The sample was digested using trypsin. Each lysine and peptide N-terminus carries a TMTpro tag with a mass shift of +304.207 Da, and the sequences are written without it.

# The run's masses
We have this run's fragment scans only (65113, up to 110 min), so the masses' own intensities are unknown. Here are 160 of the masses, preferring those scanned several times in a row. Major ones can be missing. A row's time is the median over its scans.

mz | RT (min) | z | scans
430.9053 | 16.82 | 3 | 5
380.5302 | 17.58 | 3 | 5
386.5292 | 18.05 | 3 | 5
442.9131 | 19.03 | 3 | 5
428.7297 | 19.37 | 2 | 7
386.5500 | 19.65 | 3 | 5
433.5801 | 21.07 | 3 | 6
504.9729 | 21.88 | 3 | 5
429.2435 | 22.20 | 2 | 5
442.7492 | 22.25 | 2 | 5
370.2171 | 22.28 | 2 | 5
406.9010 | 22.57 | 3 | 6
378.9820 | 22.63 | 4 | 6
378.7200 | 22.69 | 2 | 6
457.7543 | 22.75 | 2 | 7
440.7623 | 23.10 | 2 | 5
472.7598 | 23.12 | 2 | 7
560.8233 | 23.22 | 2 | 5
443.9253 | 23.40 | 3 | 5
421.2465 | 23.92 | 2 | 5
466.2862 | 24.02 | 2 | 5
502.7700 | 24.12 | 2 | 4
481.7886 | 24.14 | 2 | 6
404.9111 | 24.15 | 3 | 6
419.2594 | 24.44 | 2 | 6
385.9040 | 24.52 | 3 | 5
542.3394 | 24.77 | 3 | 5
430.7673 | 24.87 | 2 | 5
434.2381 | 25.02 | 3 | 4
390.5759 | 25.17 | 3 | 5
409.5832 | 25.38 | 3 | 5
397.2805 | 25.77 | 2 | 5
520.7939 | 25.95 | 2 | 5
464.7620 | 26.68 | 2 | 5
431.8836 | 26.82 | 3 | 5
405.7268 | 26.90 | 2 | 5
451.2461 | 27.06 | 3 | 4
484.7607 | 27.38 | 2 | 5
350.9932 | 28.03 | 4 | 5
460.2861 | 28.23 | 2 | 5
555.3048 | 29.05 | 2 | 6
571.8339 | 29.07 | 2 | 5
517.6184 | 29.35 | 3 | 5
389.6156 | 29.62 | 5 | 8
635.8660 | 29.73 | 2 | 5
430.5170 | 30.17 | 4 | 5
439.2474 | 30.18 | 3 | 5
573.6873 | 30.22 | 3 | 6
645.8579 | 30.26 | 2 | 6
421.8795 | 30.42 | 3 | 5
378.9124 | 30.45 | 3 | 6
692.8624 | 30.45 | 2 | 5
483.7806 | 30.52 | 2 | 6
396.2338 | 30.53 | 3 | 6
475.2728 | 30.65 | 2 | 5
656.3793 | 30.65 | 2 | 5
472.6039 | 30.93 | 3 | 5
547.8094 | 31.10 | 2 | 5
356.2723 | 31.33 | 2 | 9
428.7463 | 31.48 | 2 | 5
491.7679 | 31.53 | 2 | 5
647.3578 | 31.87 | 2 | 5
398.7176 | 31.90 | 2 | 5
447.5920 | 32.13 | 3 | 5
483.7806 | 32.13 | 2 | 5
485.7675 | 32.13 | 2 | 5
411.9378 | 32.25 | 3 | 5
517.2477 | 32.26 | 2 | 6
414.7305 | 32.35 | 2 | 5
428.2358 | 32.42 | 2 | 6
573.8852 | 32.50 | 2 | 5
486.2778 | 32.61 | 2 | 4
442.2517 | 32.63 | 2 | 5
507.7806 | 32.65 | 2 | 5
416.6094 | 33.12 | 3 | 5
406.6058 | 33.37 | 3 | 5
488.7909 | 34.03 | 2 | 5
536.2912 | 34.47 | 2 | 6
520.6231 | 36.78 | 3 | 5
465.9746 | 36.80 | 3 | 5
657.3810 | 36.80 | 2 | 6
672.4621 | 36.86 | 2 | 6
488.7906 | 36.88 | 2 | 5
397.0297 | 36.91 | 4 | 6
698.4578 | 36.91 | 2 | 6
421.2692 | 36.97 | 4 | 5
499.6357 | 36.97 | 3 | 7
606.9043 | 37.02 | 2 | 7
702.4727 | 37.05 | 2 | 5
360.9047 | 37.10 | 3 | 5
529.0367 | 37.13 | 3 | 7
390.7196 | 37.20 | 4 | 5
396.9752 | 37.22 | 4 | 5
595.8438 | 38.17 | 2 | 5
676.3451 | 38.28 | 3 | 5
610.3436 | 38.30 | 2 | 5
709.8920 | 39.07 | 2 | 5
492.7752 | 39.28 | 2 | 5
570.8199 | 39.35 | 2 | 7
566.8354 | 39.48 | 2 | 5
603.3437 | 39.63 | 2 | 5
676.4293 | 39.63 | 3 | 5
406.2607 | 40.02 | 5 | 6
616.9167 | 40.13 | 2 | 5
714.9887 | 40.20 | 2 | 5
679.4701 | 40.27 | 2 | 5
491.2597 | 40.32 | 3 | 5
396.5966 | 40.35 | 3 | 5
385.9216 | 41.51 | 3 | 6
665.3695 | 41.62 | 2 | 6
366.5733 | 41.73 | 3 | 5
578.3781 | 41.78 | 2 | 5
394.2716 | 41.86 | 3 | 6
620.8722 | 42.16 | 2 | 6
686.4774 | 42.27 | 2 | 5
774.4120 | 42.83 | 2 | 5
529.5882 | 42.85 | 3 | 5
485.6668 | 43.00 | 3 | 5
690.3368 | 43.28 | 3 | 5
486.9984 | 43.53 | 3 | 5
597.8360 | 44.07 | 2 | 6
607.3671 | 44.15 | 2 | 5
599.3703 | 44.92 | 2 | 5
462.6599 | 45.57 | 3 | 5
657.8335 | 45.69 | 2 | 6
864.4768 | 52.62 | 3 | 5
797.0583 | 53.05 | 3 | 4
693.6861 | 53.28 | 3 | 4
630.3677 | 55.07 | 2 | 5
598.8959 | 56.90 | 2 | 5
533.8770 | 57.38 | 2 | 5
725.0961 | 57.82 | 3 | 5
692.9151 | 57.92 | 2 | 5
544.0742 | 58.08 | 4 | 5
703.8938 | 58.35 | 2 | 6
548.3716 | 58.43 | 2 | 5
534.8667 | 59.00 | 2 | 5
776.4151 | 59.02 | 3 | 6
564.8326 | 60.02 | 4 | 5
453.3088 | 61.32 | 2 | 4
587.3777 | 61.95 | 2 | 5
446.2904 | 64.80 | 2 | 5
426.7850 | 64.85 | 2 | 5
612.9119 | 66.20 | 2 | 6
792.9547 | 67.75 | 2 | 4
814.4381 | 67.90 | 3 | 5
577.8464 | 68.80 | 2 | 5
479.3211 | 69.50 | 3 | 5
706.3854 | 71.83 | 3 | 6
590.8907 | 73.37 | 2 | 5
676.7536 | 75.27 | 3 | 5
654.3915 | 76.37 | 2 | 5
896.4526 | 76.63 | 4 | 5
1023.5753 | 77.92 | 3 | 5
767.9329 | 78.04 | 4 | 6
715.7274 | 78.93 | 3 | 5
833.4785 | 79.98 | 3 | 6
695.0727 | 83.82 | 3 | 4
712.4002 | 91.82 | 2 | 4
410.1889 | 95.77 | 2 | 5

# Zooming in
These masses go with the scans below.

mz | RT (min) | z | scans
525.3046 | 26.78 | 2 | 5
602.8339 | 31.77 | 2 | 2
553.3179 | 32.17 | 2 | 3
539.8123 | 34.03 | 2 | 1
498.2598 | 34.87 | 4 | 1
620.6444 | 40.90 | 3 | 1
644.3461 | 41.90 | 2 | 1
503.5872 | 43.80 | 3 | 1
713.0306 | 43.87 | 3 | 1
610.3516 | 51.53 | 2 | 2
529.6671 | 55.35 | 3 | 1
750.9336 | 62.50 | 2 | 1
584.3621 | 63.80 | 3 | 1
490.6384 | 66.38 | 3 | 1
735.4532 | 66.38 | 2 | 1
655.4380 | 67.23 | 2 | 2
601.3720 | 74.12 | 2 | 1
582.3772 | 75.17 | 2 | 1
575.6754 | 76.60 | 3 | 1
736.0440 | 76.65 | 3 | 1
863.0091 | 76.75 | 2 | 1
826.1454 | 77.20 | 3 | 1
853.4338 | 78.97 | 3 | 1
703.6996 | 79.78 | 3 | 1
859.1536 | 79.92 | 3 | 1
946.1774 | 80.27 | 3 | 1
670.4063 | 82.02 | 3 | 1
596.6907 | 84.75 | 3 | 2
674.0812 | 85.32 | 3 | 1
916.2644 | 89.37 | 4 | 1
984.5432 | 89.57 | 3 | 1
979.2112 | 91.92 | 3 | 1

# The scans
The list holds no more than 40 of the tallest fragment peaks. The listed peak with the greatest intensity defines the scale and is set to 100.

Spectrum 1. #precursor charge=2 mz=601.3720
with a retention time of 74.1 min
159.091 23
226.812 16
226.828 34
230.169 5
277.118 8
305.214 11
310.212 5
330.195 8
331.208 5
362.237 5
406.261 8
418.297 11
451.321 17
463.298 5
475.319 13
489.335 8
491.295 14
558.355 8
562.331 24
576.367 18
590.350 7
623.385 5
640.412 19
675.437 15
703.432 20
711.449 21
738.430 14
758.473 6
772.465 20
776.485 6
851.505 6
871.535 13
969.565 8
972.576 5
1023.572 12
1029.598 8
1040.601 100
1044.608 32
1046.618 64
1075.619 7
Proposed peptide: WAPLVVGR, secure
Explained peaks: 159.091 W immonium | 305.214 cleaved tag | 310.212 PLV internal | 331.208 y3 | 463.298 a1 | 491.295 b1 | 562.331 b2 | 623.385 y6-NH3 | 640.412 y6 | 711.449 y7 | 772.465 b4 | 871.535 b5

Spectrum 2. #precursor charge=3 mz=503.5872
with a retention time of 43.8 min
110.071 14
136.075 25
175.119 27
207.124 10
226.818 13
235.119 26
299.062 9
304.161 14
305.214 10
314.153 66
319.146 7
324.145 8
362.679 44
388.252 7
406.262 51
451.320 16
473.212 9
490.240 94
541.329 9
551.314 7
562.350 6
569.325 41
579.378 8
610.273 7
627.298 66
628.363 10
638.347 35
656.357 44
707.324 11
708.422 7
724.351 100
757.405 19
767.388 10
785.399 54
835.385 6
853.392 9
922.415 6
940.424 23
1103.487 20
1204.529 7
Proposed peptide: TYSEPHWER, secure
Explained peaks: 110.071 H immonium | 136.075 Y immonium | 175.119 y1 | 207.124 PH-CO internal | 235.119 PH internal | 304.161 y2 | 305.214 cleaved tag | 314.153 y4^2 | 324.145 HW internal | 362.679 y5^2 | 406.262 b1 | 473.212 y3-NH3 | 490.240 y3 | 541.329 a2 | 551.314 b2-H2O | 569.325 b2 | 610.273 y4-NH3 | 627.298 y4 | 628.363 a3 | 638.347 b3-H2O | 656.357 b3 | 707.324 y5-NH3 | 724.351 y5 | 757.405 a4 | 767.388 b4-H2O | 785.399 b4 | 835.385 y6-H2O | 853.392 y6 | 922.415 y7-H2O | 940.424 y7 | 1103.487 y8

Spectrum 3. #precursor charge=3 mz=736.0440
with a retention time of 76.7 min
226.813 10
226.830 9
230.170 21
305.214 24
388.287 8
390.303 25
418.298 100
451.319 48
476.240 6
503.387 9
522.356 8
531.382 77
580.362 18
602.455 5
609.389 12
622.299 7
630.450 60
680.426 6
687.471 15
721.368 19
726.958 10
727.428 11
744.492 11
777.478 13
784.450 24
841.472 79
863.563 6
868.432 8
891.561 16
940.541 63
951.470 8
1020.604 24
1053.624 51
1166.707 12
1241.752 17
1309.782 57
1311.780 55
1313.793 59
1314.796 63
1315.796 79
Proposed peptide: DDSVFTVMDDPASAK, probable
Explained peaks: 305.214 cleaved tag | 451.319 y1 | 522.356 y2 | 609.389 y3 | 622.299 b3 | 680.426 y4 | 721.368 b4 | 777.478 y5 | 868.432 b5 | 951.470 b6-H2O

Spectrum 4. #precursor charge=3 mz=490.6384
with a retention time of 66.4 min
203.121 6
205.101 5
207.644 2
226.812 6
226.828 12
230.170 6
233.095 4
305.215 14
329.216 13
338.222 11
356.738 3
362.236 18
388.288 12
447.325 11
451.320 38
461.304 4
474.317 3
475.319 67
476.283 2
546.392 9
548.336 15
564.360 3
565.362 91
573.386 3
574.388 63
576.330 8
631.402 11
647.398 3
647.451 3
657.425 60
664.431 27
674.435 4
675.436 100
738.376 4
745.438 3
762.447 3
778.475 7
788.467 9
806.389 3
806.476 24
Proposed peptide: GLVTMVNK, secure
Explained peaks: 205.101 TM-CO internal | 233.095 TM internal | 305.215 cleaved tag | 362.236 b1 | 447.325 a2 | 451.320 y1 | 475.319 b2 | 546.392 a3 | 548.336 y2-NH3 | 565.362 y2 | 574.388 b3 | 647.398 y3-NH3 | 657.425 b4-H2O | 664.431 y3 | 675.436 b4 | 788.467 b5-H2O | 806.476 b5

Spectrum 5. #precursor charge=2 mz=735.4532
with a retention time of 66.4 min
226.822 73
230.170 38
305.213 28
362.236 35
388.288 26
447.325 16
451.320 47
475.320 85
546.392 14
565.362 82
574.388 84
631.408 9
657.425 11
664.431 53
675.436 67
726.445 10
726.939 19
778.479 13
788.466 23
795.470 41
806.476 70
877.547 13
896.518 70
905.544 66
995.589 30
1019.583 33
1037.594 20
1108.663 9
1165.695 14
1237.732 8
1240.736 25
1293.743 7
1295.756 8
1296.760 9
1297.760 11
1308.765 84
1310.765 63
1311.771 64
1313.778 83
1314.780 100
Same neutral mass as scan 4, in a different charge state and at about the same time. The peaks in common include scan 4's b1, b2, b3, b4, b5, y1, y2 and y3.
Proposed peptide: GLVTMVNK, secure
Explained peaks: 305.213 cleaved tag | 362.236 b1 | 447.325 a2 | 451.320 y1 | 475.320 b2 | 546.392 a3 | 565.362 y2 | 574.388 b3 | 657.425 b4-H2O | 664.431 y3 | 675.436 b4 | 726.445 precursor-H2O^2 | 726.939 precursor-NH3^2 | 778.479 a5 | 788.466 b5-H2O | 795.470 y4 | 806.476 b5 | 877.547 a6 | 896.518 y5 | 905.544 b6 | 995.589 y6 | 1019.583 b7 | 1108.663 y7

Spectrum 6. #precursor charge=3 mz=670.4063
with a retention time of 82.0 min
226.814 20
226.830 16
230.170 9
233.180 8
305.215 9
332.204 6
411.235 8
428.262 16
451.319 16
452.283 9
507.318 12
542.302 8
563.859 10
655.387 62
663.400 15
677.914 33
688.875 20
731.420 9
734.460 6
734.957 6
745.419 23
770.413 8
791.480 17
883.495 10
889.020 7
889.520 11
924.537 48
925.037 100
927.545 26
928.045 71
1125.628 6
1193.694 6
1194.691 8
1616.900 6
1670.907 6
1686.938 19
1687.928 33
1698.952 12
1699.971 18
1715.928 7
Proposed peptide: FKEILDINPVGR, secure
Explained peaks: 305.215 cleaved tag | 411.235 y4-NH3 | 428.262 y4 | 452.283 b1 | 507.318 b3^2 | 542.302 y5 | 563.859 b4^2 | 655.387 y6 | 677.914 b6^2 | 734.460 b7^2 | 734.957 b7^2 iso1 | 770.413 y7 | 791.480 b8^2 | 883.495 y8 | 1125.628 y10

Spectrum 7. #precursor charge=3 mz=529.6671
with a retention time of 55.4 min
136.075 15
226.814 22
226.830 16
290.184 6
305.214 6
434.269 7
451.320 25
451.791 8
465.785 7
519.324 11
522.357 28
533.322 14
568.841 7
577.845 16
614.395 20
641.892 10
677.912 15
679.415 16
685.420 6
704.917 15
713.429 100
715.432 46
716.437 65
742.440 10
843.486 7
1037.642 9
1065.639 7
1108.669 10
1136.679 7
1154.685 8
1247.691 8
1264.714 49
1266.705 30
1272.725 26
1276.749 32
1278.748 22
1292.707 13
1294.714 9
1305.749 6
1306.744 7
Proposed peptide: RLGLTGYAK, secure
Explained peaks: 136.075 Y immonium | 305.214 cleaved tag | 451.320 y1 | 451.791 b6^2 | 522.357 y2 | 533.322 b7^2 | 568.841 b8^2 | 614.395 b3-NH3 | 685.420 y3 | 742.440 y4 | 843.486 y5 | 1037.642 a7 | 1065.639 b7 | 1108.669 y8-H2O | 1136.679 b8

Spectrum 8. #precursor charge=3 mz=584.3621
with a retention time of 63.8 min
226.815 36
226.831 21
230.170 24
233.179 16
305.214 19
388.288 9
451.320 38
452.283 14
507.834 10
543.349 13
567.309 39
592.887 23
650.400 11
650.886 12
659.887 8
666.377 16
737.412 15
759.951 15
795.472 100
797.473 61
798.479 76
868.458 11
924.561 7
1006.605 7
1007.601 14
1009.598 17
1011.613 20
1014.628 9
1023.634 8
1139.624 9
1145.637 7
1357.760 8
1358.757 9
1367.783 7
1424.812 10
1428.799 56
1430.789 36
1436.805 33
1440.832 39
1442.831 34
Proposed peptide: FDVAMKK, secure
Explained peaks: 305.214 cleaved tag | 451.320 y1 | 452.283 b1 | 507.834 y3^2 | 543.349 y4^2 | 567.309 b2 | 592.887 y5^2 | 650.400 y6^2 | 650.886 b6^2 | 666.377 b3 | 737.412 b4 | 868.458 b5

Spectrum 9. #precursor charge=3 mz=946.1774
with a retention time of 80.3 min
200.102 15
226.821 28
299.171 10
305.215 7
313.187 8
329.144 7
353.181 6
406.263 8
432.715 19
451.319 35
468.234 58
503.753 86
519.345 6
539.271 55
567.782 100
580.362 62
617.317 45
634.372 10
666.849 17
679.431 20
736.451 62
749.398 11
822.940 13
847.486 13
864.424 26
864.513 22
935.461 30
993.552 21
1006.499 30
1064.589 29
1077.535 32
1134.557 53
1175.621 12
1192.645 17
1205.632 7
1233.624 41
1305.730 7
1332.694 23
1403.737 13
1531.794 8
Proposed peptide: TLDDDAAAGVVAQLQAEQGVEK, secure
Explained peaks: 200.102 AQ internal | 299.171 VAQ internal | 305.215 cleaved tag | 313.187 AQL internal | 329.144 QAE internal | 406.263 b1 | 451.319 y1 | 519.345 b2 | 580.362 y2 | 634.372 b3 | 679.431 y3 | 736.451 y4 | 749.398 b4 | 847.486 y5-NH3 | 864.424 b5 | 864.513 y5 | 935.461 b6 | 993.552 y6 | 1006.499 b7 | 1064.589 y7 | 1077.535 b8 | 1134.557 b9 | 1175.621 y8-NH3 | 1192.645 y8 | 1205.632 a10 | 1233.624 b10 | 1305.730 y9 | 1332.694 b11 | 1403.737 b12 | 1531.794 b13

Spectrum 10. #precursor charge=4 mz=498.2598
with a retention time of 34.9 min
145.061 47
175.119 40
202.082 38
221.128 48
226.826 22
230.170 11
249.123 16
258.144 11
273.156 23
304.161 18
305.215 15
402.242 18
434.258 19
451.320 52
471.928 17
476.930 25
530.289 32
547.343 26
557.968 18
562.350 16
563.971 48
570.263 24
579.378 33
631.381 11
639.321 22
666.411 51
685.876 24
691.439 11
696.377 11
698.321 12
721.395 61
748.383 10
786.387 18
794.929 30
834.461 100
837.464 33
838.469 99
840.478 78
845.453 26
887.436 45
Proposed peptide: no peptide assigned

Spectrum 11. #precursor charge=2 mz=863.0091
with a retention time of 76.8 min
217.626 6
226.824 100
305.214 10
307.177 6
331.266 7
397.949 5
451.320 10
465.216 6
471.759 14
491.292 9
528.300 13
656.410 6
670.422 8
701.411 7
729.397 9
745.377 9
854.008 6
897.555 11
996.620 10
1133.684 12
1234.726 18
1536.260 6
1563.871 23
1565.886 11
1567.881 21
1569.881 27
Proposed peptide: WTHVNIPLVVSR, probable
Explained peaks: 305.214 cleaved tag | 491.292 b1 | 528.300 b6^2 | 670.422 y6 | 701.411 a3 | 729.397 b3 | 854.008 precursor-H2O^2 | 897.555 y8 | 996.620 y9 | 1133.684 y10 | 1234.726 y11

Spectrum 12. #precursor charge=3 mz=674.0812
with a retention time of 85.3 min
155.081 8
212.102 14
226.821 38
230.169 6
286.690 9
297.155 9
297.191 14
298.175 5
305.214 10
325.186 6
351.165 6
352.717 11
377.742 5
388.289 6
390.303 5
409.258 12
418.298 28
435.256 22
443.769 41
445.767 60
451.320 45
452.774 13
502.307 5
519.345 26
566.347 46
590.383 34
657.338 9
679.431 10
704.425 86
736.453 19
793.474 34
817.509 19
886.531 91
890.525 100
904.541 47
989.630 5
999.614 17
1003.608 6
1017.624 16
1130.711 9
Proposed peptide: ITANLSILPGGLDK, secure
Explained peaks: 155.081 PG internal | 212.102 PGG internal | 305.214 cleaved tag | 325.186 LPGG internal | 390.303 a1 | 418.298 b1 | 445.767 y6^2 | 451.320 y1 | 502.307 y7^2 | 519.345 b2 | 566.347 y2 | 590.383 b3 | 679.431 y3 | 704.425 b4 | 736.453 y4 | 793.474 y5 | 817.509 b5 | 886.531 b6-H2O | 890.525 y6 | 904.541 b6 | 989.630 a7 | 999.614 b7-H2O | 1003.608 y7 | 1017.624 b7 | 1130.711 b8

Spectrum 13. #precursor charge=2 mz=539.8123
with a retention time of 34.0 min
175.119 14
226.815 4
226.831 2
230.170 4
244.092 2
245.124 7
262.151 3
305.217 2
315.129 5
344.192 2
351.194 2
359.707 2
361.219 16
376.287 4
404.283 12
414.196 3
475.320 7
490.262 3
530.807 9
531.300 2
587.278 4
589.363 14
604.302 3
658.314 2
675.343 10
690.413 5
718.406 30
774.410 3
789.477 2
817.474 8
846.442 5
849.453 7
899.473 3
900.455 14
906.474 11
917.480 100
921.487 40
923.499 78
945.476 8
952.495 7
Proposed peptide: VANEVSR, secure
Explained peaks: 175.119 y1 | 245.124 y2-NH3 | 262.151 y2 | 305.217 cleaved tag | 315.129 ANE internal | 344.192 y3-NH3 | 361.219 y3 | 376.287 a1 | 404.283 b1 | 414.196 ANEV internal | 475.320 b2 | 490.262 y4 | 530.807 precursor-H2O^2 | 531.300 precursor-NH3^2 | 587.278 y5-NH3 | 589.363 b3 | 604.302 y5 | 658.314 y6-NH3 | 675.343 y6 | 690.413 a4 | 718.406 b4 | 789.477 a5 | 817.474 b5

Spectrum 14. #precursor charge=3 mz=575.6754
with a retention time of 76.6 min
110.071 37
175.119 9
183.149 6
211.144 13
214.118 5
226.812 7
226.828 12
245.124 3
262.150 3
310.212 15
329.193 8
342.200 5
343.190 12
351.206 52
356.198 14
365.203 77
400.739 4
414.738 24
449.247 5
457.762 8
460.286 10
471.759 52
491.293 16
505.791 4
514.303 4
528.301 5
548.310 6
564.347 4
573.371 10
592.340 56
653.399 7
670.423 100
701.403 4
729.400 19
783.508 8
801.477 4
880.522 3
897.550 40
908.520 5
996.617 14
The same neutral mass as scan 11, in a different charge state and at about the same time. The peaks in common include scan 11's b1, b3, b6^2, y6, y8 and y9.
Proposed peptide: WTHVNIPLVVSR, secure
Explained peaks: 110.071 H immonium | 175.119 y1 | 183.149 IP-CO internal | 211.144 IP internal | 214.118 VN internal | 245.124 y2-NH3 | 262.150 y2 | 310.212 PLV internal | 356.198 b3-H2O^2 | 365.203 b3^2 | 414.738 b4^2 | 460.286 y4 | 471.759 b5^2 | 491.293 b1 | 528.301 b6^2 | 564.347 a2 | 573.371 y5 | 592.340 b2 | 653.399 y6-NH3 | 670.423 y6 | 701.403 a3 | 729.400 b3 | 783.508 y7 | 880.522 y8-NH3 | 897.550 y8 | 996.617 y9

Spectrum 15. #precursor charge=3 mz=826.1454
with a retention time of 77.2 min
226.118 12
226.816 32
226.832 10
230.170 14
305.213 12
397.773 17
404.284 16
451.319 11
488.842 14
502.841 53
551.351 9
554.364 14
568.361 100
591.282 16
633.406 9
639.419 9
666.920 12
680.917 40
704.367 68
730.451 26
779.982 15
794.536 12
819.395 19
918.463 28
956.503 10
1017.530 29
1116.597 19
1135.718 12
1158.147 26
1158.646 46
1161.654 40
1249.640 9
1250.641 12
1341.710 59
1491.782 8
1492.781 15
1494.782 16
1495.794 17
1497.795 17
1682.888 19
Proposed peptide: GKPLMPQVVVDLGSGGTGR, secure
Explained peaks: 226.118 PQ internal | 305.213 cleaved tag | 397.773 b2^2 | 502.841 b4^2 | 568.361 b5^2 | 591.282 y7 | 680.917 b7^2 | 704.367 y8 | 730.451 b8^2 | 779.982 b9^2 | 794.536 b2 | 819.395 y9 | 918.463 y10 | 1017.530 y11 | 1116.597 y12 | 1135.718 b5 | 1341.710 y14 | 1682.888 y17

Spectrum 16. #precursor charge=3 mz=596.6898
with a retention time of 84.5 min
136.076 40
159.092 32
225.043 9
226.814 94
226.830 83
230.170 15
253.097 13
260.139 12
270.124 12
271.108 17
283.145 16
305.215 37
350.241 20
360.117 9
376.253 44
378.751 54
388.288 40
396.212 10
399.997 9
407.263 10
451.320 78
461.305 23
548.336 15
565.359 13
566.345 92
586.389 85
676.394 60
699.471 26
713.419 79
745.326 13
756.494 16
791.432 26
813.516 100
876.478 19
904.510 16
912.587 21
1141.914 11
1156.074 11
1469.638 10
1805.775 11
Proposed peptide: APLLGGVYFDK, secure
Explained peaks: 136.076 Y immonium | 305.215 cleaved tag | 376.253 b1 | 451.320 y1 | 548.336 y2-H2O | 566.345 y2 | 586.389 b3 | 699.471 b4 | 713.419 y3 | 756.494 b5 | 813.516 b6 | 876.478 y4 | 912.587 b7

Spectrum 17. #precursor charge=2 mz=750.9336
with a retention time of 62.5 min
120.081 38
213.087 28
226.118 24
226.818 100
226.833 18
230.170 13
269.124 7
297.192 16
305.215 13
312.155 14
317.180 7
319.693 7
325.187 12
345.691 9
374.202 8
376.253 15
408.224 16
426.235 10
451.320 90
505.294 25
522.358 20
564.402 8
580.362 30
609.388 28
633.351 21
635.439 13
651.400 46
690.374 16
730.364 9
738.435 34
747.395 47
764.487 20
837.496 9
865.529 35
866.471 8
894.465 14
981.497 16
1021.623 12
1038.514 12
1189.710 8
Proposed peptide: unidentified

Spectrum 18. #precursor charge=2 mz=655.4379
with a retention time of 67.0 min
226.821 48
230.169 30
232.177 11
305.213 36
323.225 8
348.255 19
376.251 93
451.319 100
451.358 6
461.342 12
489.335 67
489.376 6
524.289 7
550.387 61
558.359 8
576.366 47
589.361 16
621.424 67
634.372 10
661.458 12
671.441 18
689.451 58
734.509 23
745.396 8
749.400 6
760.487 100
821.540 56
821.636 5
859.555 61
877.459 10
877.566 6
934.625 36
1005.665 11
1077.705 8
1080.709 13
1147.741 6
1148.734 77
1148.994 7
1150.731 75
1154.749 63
Proposed peptide: AISLAVK, probable
Explained peaks: 305.213 cleaved tag | 348.255 a1 | 376.251 b1 | 451.319 y1 | 461.342 a2 | 489.335 b2 | 550.387 y2 | 558.359 b3-H2O | 576.366 b3 | 621.424 y3 | 661.458 a4 | 671.441 b4-H2O | 689.451 b4 | 734.509 y4 | 760.487 b5 | 821.540 y5 | 859.555 b6 | 934.625 y6

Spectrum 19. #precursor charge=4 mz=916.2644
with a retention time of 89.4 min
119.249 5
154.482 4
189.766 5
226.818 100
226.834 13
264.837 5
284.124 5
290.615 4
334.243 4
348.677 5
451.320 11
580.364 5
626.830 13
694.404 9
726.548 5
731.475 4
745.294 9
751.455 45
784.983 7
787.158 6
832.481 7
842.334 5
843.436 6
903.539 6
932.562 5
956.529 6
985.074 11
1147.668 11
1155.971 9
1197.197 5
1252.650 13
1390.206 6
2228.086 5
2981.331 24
Proposed peptide: NNFYLIKPIEAGLAASVPADFQNEK, probable
Explained peaks: 284.124 PAD internal | 451.320 y1 | 580.364 y2 | 626.830 y8^2 | 694.404 y3 | 751.455 b7^2 | 843.436 b4 | 985.074 b12^2 | 1197.197 b17-NH3^2 | 1252.650 y8

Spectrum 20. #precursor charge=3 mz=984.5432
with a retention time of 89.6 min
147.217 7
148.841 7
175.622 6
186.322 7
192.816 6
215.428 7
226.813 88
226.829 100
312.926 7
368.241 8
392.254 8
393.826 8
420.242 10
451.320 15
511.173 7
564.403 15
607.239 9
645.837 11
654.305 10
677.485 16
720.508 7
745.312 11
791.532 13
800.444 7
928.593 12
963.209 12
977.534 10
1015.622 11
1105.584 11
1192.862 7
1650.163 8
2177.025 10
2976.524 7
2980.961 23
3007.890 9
Proposed peptide: DM(ox)SPLLQNAEALSFVSHNLLK, secure
Explained peaks: 392.254 a1 | 420.242 b1 | 451.320 y1 | 564.403 y2 | 654.305 b3 | 677.485 y3 | 791.532 y4 | 800.444 b5-CH4SO | 928.593 y5 | 963.209 precursor-CH4SO^3 | 977.534 b6 | 1015.622 y6 | 1105.584 b7

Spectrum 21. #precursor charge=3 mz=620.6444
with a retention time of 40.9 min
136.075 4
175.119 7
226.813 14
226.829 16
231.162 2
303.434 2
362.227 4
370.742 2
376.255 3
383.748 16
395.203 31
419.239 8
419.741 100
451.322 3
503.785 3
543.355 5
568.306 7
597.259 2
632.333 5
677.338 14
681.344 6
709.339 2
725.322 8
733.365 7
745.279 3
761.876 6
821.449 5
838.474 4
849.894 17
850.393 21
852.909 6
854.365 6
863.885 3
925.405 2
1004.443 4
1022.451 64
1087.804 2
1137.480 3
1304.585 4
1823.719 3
Proposed peptide: RVYDPAEQSDGYR, secure
Explained peaks: 136.075 Y immonium | 175.119 y1 | 231.162 b1^2 | 362.227 b3^2 | 395.203 y3 | 419.741 b4^2 | 503.785 b6^2 | 543.355 b2-NH3 | 568.306 b7^2 | 597.259 y5 | 632.333 b8^2 | 725.322 y6 | 733.365 b10^2 | 761.876 b11^2 | 821.449 b4-NH3 | 838.474 b4 | 854.365 y7 | 925.405 y8 | 1004.443 y9-H2O | 1022.451 y9 | 1137.480 y10

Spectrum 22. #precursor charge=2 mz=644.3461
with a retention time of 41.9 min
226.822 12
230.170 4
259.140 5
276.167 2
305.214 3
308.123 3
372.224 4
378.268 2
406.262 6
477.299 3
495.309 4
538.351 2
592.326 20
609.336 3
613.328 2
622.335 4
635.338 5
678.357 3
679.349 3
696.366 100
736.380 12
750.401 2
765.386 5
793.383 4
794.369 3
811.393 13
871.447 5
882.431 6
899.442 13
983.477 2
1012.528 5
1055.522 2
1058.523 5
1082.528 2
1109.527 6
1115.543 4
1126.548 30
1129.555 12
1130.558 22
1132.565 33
Proposed peptide: SADFSSLTR, uncertain
Explained peaks: 259.140 y2-NH3 | 276.167 y2 | 305.214 cleaved tag | 372.224 y3-NH3 | 635.338 precursor-H2O^2 | 871.447 a6 | 899.442 b6 | 1012.528 b7

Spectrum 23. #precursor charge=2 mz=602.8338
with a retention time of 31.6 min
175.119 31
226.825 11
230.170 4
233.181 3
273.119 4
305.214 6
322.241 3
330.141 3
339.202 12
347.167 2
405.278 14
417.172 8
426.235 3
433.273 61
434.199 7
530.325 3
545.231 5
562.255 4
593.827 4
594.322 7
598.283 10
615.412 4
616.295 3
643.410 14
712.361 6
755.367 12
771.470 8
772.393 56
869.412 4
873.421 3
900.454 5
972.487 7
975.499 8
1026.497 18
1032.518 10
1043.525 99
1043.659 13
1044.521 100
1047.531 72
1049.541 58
Proposed peptide: QPLQSGDR, secure
Explained peaks: 175.119 y1 | 273.119 y2-NH3 | 305.214 cleaved tag | 330.141 y3-NH3 | 339.202 PLQ internal | 347.167 y3 | 405.278 a1 | 417.172 y4-NH3 | 426.235 PLQS internal | 433.273 b1 | 434.199 y4 | 530.325 b2 | 545.231 y5-NH3 | 562.255 y5 | 593.827 precursor-H2O^2 | 594.322 precursor-NH3^2 | 598.283 PLQSGD internal | 615.412 a3 | 643.410 b3 | 755.367 y7-NH3 | 771.470 b4 | 772.393 y7

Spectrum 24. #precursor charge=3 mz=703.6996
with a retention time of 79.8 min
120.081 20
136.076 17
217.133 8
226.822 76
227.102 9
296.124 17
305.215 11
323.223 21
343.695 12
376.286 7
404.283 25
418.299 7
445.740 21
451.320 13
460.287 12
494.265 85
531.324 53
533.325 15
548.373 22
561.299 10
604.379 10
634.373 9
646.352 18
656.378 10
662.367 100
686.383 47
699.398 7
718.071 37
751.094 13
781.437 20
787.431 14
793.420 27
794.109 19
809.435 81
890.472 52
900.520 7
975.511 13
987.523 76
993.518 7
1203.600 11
Proposed peptide: VEEFPSEPPFDGVISR, secure
Explained peaks: 120.081 F immonium | 227.102 EP internal | 305.215 cleaved tag | 376.286 a1 | 404.283 b1 | 445.740 y8^2 | 494.265 y9^2 | 531.324 y5 | 533.325 b2 | 634.373 a3 | 646.352 y6 | 662.367 b3 | 781.437 a4 | 793.420 y7 | 809.435 b4 | 890.472 y8 | 975.511 b6-H2O | 987.523 y9 | 993.518 b6 | 1203.600 y11

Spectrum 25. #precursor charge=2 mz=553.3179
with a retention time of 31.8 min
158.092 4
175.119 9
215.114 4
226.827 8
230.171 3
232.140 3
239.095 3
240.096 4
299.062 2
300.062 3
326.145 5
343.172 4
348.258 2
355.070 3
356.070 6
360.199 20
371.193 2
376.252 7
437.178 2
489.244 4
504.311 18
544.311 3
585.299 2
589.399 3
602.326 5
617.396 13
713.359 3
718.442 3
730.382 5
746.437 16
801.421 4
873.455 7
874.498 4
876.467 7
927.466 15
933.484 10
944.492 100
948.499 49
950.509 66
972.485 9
Proposed peptide: AQLEQGR, secure
Explained peaks: 158.092 y1-NH3 | 175.119 y1 | 215.114 y2-NH3 | 232.140 y2 | 343.172 y3-NH3 | 348.258 a1 | 360.199 y3 | 371.193 QLE internal | 376.252 b1 | 489.244 y4 | 504.311 b2 | 544.311 precursor-H2O^2 | 585.299 y5-NH3 | 589.399 a3 | 602.326 y5 | 617.396 b3 | 713.359 y6-NH3 | 718.442 a4 | 730.382 y6 | 746.437 b4 | 874.498 b5

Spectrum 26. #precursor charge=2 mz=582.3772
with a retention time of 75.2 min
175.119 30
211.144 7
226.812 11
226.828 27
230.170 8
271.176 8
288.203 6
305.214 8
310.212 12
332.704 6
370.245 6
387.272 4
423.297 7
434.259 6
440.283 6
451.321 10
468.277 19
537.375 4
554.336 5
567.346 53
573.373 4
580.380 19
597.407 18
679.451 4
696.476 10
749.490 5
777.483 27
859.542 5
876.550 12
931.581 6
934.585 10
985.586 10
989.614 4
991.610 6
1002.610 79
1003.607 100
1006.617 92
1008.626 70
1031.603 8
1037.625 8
Proposed peptide: YVPLVLR, secure
Explained peaks: 175.119 y1 | 271.176 y2-NH3 | 288.203 y2 | 305.214 cleaved tag | 310.212 VPL internal | 370.245 y3-NH3 | 387.272 y3 | 423.297 PLVL internal | 440.283 a1 | 468.277 b1 | 567.346 b2 | 573.373 precursor-H2O^2 | 580.380 y5-NH3 | 597.407 y5 | 679.451 y6-NH3 | 696.476 y6 | 749.490 a4 | 777.483 b4 | 876.550 b5

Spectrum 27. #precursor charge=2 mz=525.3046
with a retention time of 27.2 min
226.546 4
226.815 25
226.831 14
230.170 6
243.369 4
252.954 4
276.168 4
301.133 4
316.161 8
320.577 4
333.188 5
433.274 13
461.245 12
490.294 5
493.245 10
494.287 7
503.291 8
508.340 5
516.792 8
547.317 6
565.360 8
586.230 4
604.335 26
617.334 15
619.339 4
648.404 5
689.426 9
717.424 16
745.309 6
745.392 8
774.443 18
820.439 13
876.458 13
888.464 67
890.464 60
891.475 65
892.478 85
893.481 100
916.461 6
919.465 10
Proposed peptide: QGGGIGTR, secure
Explained peaks: 276.168 y2 | 316.161 y3-NH3 | 333.188 y3 | 433.274 b1 | 490.294 b2 | 503.291 y5 | 516.792 precursor-NH3^2 | 547.317 b3 | 604.335 b4 | 617.334 y7 | 689.426 a5 | 717.424 b5 | 774.443 b6

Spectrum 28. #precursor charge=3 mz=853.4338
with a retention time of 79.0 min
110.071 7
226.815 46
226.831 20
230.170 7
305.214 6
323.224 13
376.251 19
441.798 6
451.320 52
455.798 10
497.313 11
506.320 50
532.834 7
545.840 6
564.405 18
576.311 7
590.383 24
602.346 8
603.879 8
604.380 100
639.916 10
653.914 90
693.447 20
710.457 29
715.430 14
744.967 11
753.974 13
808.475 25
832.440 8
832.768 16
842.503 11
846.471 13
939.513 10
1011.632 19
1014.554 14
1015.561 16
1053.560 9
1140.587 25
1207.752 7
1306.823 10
Proposed peptide: APELMIDGEM(ox)HGDAALVEAIR, probable
Explained peaks: 110.071 H immonium | 305.214 cleaved tag | 376.251 b1 | 576.311 y11^2 | 602.346 b3 | 715.430 b4 | 842.503 y8 | 846.471 b5 | 1014.554 y10 | 1015.561 y10 iso1

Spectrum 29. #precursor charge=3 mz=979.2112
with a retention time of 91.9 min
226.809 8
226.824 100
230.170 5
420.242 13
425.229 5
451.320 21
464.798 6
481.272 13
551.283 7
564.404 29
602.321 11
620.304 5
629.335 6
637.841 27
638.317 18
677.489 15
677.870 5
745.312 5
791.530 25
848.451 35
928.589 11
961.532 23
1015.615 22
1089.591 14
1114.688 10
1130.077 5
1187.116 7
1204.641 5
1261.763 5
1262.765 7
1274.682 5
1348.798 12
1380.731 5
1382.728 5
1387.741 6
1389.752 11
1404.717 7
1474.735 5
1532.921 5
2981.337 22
Against scan 20, this peptide measures about 16.00 Da lighter. The peaks in common include scan 20's b1, y1, y2, y3, y4, y5 and y6. Moved by the same mass: that scan's b3 to 638.317, b6 to 961.532, b7 to 1089.591.
Proposed peptide: DMSPLLQNAEALSFVSHNLLK, secure
Explained peaks: 420.242 b1 | 451.320 y1 | 464.798 y5^2 | 551.283 b2 | 564.404 y2 | 620.304 b3-H2O | 638.317 b3 | 677.489 y3 | 791.530 y4 | 848.451 b5 | 928.589 y5 | 961.532 b6 | 1015.615 y6 | 1089.591 b7 | 1114.688 y7 | 1130.077 b18^2 | 1261.763 y8 | 1262.765 y8 iso1 | 1274.682 b9 | 1348.798 y9 | 1474.735 b11 | 1532.921 y11

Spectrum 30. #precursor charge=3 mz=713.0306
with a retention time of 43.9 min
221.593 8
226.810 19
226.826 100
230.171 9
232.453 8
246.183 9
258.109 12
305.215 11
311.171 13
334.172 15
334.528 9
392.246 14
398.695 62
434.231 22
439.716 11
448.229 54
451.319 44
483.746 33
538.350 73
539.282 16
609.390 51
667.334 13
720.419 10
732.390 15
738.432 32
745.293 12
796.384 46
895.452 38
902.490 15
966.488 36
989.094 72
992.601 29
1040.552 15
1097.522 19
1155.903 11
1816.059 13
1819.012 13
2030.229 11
Proposed peptide: SM(ox)QEVAMSSQEASK, secure
Explained peaks: 258.109 QE internal | 305.215 cleaved tag | 392.246 b1 | 451.319 y1 | 538.350 y2 | 539.282 b2 | 609.390 y3 | 667.334 b3 | 720.419 y4-H2O | 732.390 b4-CH4SO | 738.432 y4 | 796.384 b4 | 895.452 b5 | 902.490 b6-CH4SO | 966.488 b6 | 1040.552 y7 | 1097.522 b7

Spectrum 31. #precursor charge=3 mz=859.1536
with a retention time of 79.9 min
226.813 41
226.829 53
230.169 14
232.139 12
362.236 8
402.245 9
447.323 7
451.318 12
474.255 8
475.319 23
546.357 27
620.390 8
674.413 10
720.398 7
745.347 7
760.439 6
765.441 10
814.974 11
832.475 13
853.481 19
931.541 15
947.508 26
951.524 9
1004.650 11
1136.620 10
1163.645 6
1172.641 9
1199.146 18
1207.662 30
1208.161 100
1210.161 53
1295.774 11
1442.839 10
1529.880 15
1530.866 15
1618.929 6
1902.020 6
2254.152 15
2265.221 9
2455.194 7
Proposed peptide: GLAQGTDVSFGSFGLKAVGR, secure
Explained peaks: 232.139 y2 | 362.236 b1 | 402.245 y4 | 447.323 a2 | 475.319 b2 | 546.357 b3 | 674.413 b4 | 765.441 y12^2 | 814.974 y13^2 | 832.475 b6 | 853.481 precursor-NH3^3 | 947.508 b7 | 951.524 y16^2 | 1004.650 y7 | 1163.645 b18-H2O^2 | 1295.774 y10 | 1442.839 y11 | 1529.880 y12 | 1902.020 y16

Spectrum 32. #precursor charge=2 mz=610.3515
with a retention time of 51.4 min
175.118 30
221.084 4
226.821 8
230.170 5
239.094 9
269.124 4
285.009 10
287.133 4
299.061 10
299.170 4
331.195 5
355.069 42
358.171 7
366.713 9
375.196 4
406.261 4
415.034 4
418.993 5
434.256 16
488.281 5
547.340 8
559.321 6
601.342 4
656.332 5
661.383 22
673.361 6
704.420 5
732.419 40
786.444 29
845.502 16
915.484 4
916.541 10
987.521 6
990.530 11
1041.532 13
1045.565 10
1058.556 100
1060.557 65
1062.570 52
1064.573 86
Proposed peptide: EINALAER, secure
Explained peaks: 175.118 y1 | 287.133 y2-NH3 | 299.170 INA internal | 358.171 y3-NH3 | 375.196 y3 | 406.261 a1 | 434.256 b1 | 488.281 y4 | 547.340 b2 | 559.321 y5 | 601.342 precursor-H2O^2 | 656.332 y6-NH3 | 661.383 b3 | 673.361 y6 | 704.420 a4 | 732.419 b4 | 786.444 y7 | 845.502 b5 | 916.541 b6

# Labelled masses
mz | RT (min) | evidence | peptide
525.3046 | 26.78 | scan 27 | QGGGIGTR
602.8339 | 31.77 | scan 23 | QPLQSGDR
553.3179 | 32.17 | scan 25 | AQLEQGR
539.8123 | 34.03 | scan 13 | VANEVSR
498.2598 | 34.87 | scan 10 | unknown
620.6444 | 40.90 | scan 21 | RVYDPAEQSDGYR
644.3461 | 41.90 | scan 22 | SADFSSLTR (only a guess)
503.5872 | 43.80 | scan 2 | TYSEPHWER
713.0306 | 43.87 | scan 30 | SM(ox)QEVAMSSQEASK
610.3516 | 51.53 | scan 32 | EINALAER
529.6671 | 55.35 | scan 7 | RLGLTGYAK
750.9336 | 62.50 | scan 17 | unknown
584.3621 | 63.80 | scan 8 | FDVAMKK
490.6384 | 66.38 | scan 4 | GLVTMVNK
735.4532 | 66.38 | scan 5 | GLVTMVNK
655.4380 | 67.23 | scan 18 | AISLAVK
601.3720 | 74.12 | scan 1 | WAPLVVGR
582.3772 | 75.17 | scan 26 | YVPLVLR
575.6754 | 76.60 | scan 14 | WTHVNIPLVVSR
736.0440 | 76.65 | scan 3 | DDSVFTVMDDPASAK
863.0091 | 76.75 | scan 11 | WTHVNIPLVVSR
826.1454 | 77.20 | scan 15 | GKPLMPQVVVDLGSGGTGR
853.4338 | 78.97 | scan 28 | APELMIDGEM(ox)HGDAALVEAIR
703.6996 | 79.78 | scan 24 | VEEFPSEPPFDGVISR
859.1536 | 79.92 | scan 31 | GLAQGTDVSFGSFGLKAVGR
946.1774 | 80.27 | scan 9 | TLDDDAAAGVVAQLQAEQGVEK
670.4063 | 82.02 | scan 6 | FKEILDINPVGR
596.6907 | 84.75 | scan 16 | APLLGGVYFDK
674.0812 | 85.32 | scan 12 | ITANLSILPGGLDK
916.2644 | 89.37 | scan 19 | NNFYLIKPIEAGLAASVPADFQNEK
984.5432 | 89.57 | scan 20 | DM(ox)SPLLQNAEALSFVSHNLLK
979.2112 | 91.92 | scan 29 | DMSPLLQNAEALSFVSHNLLK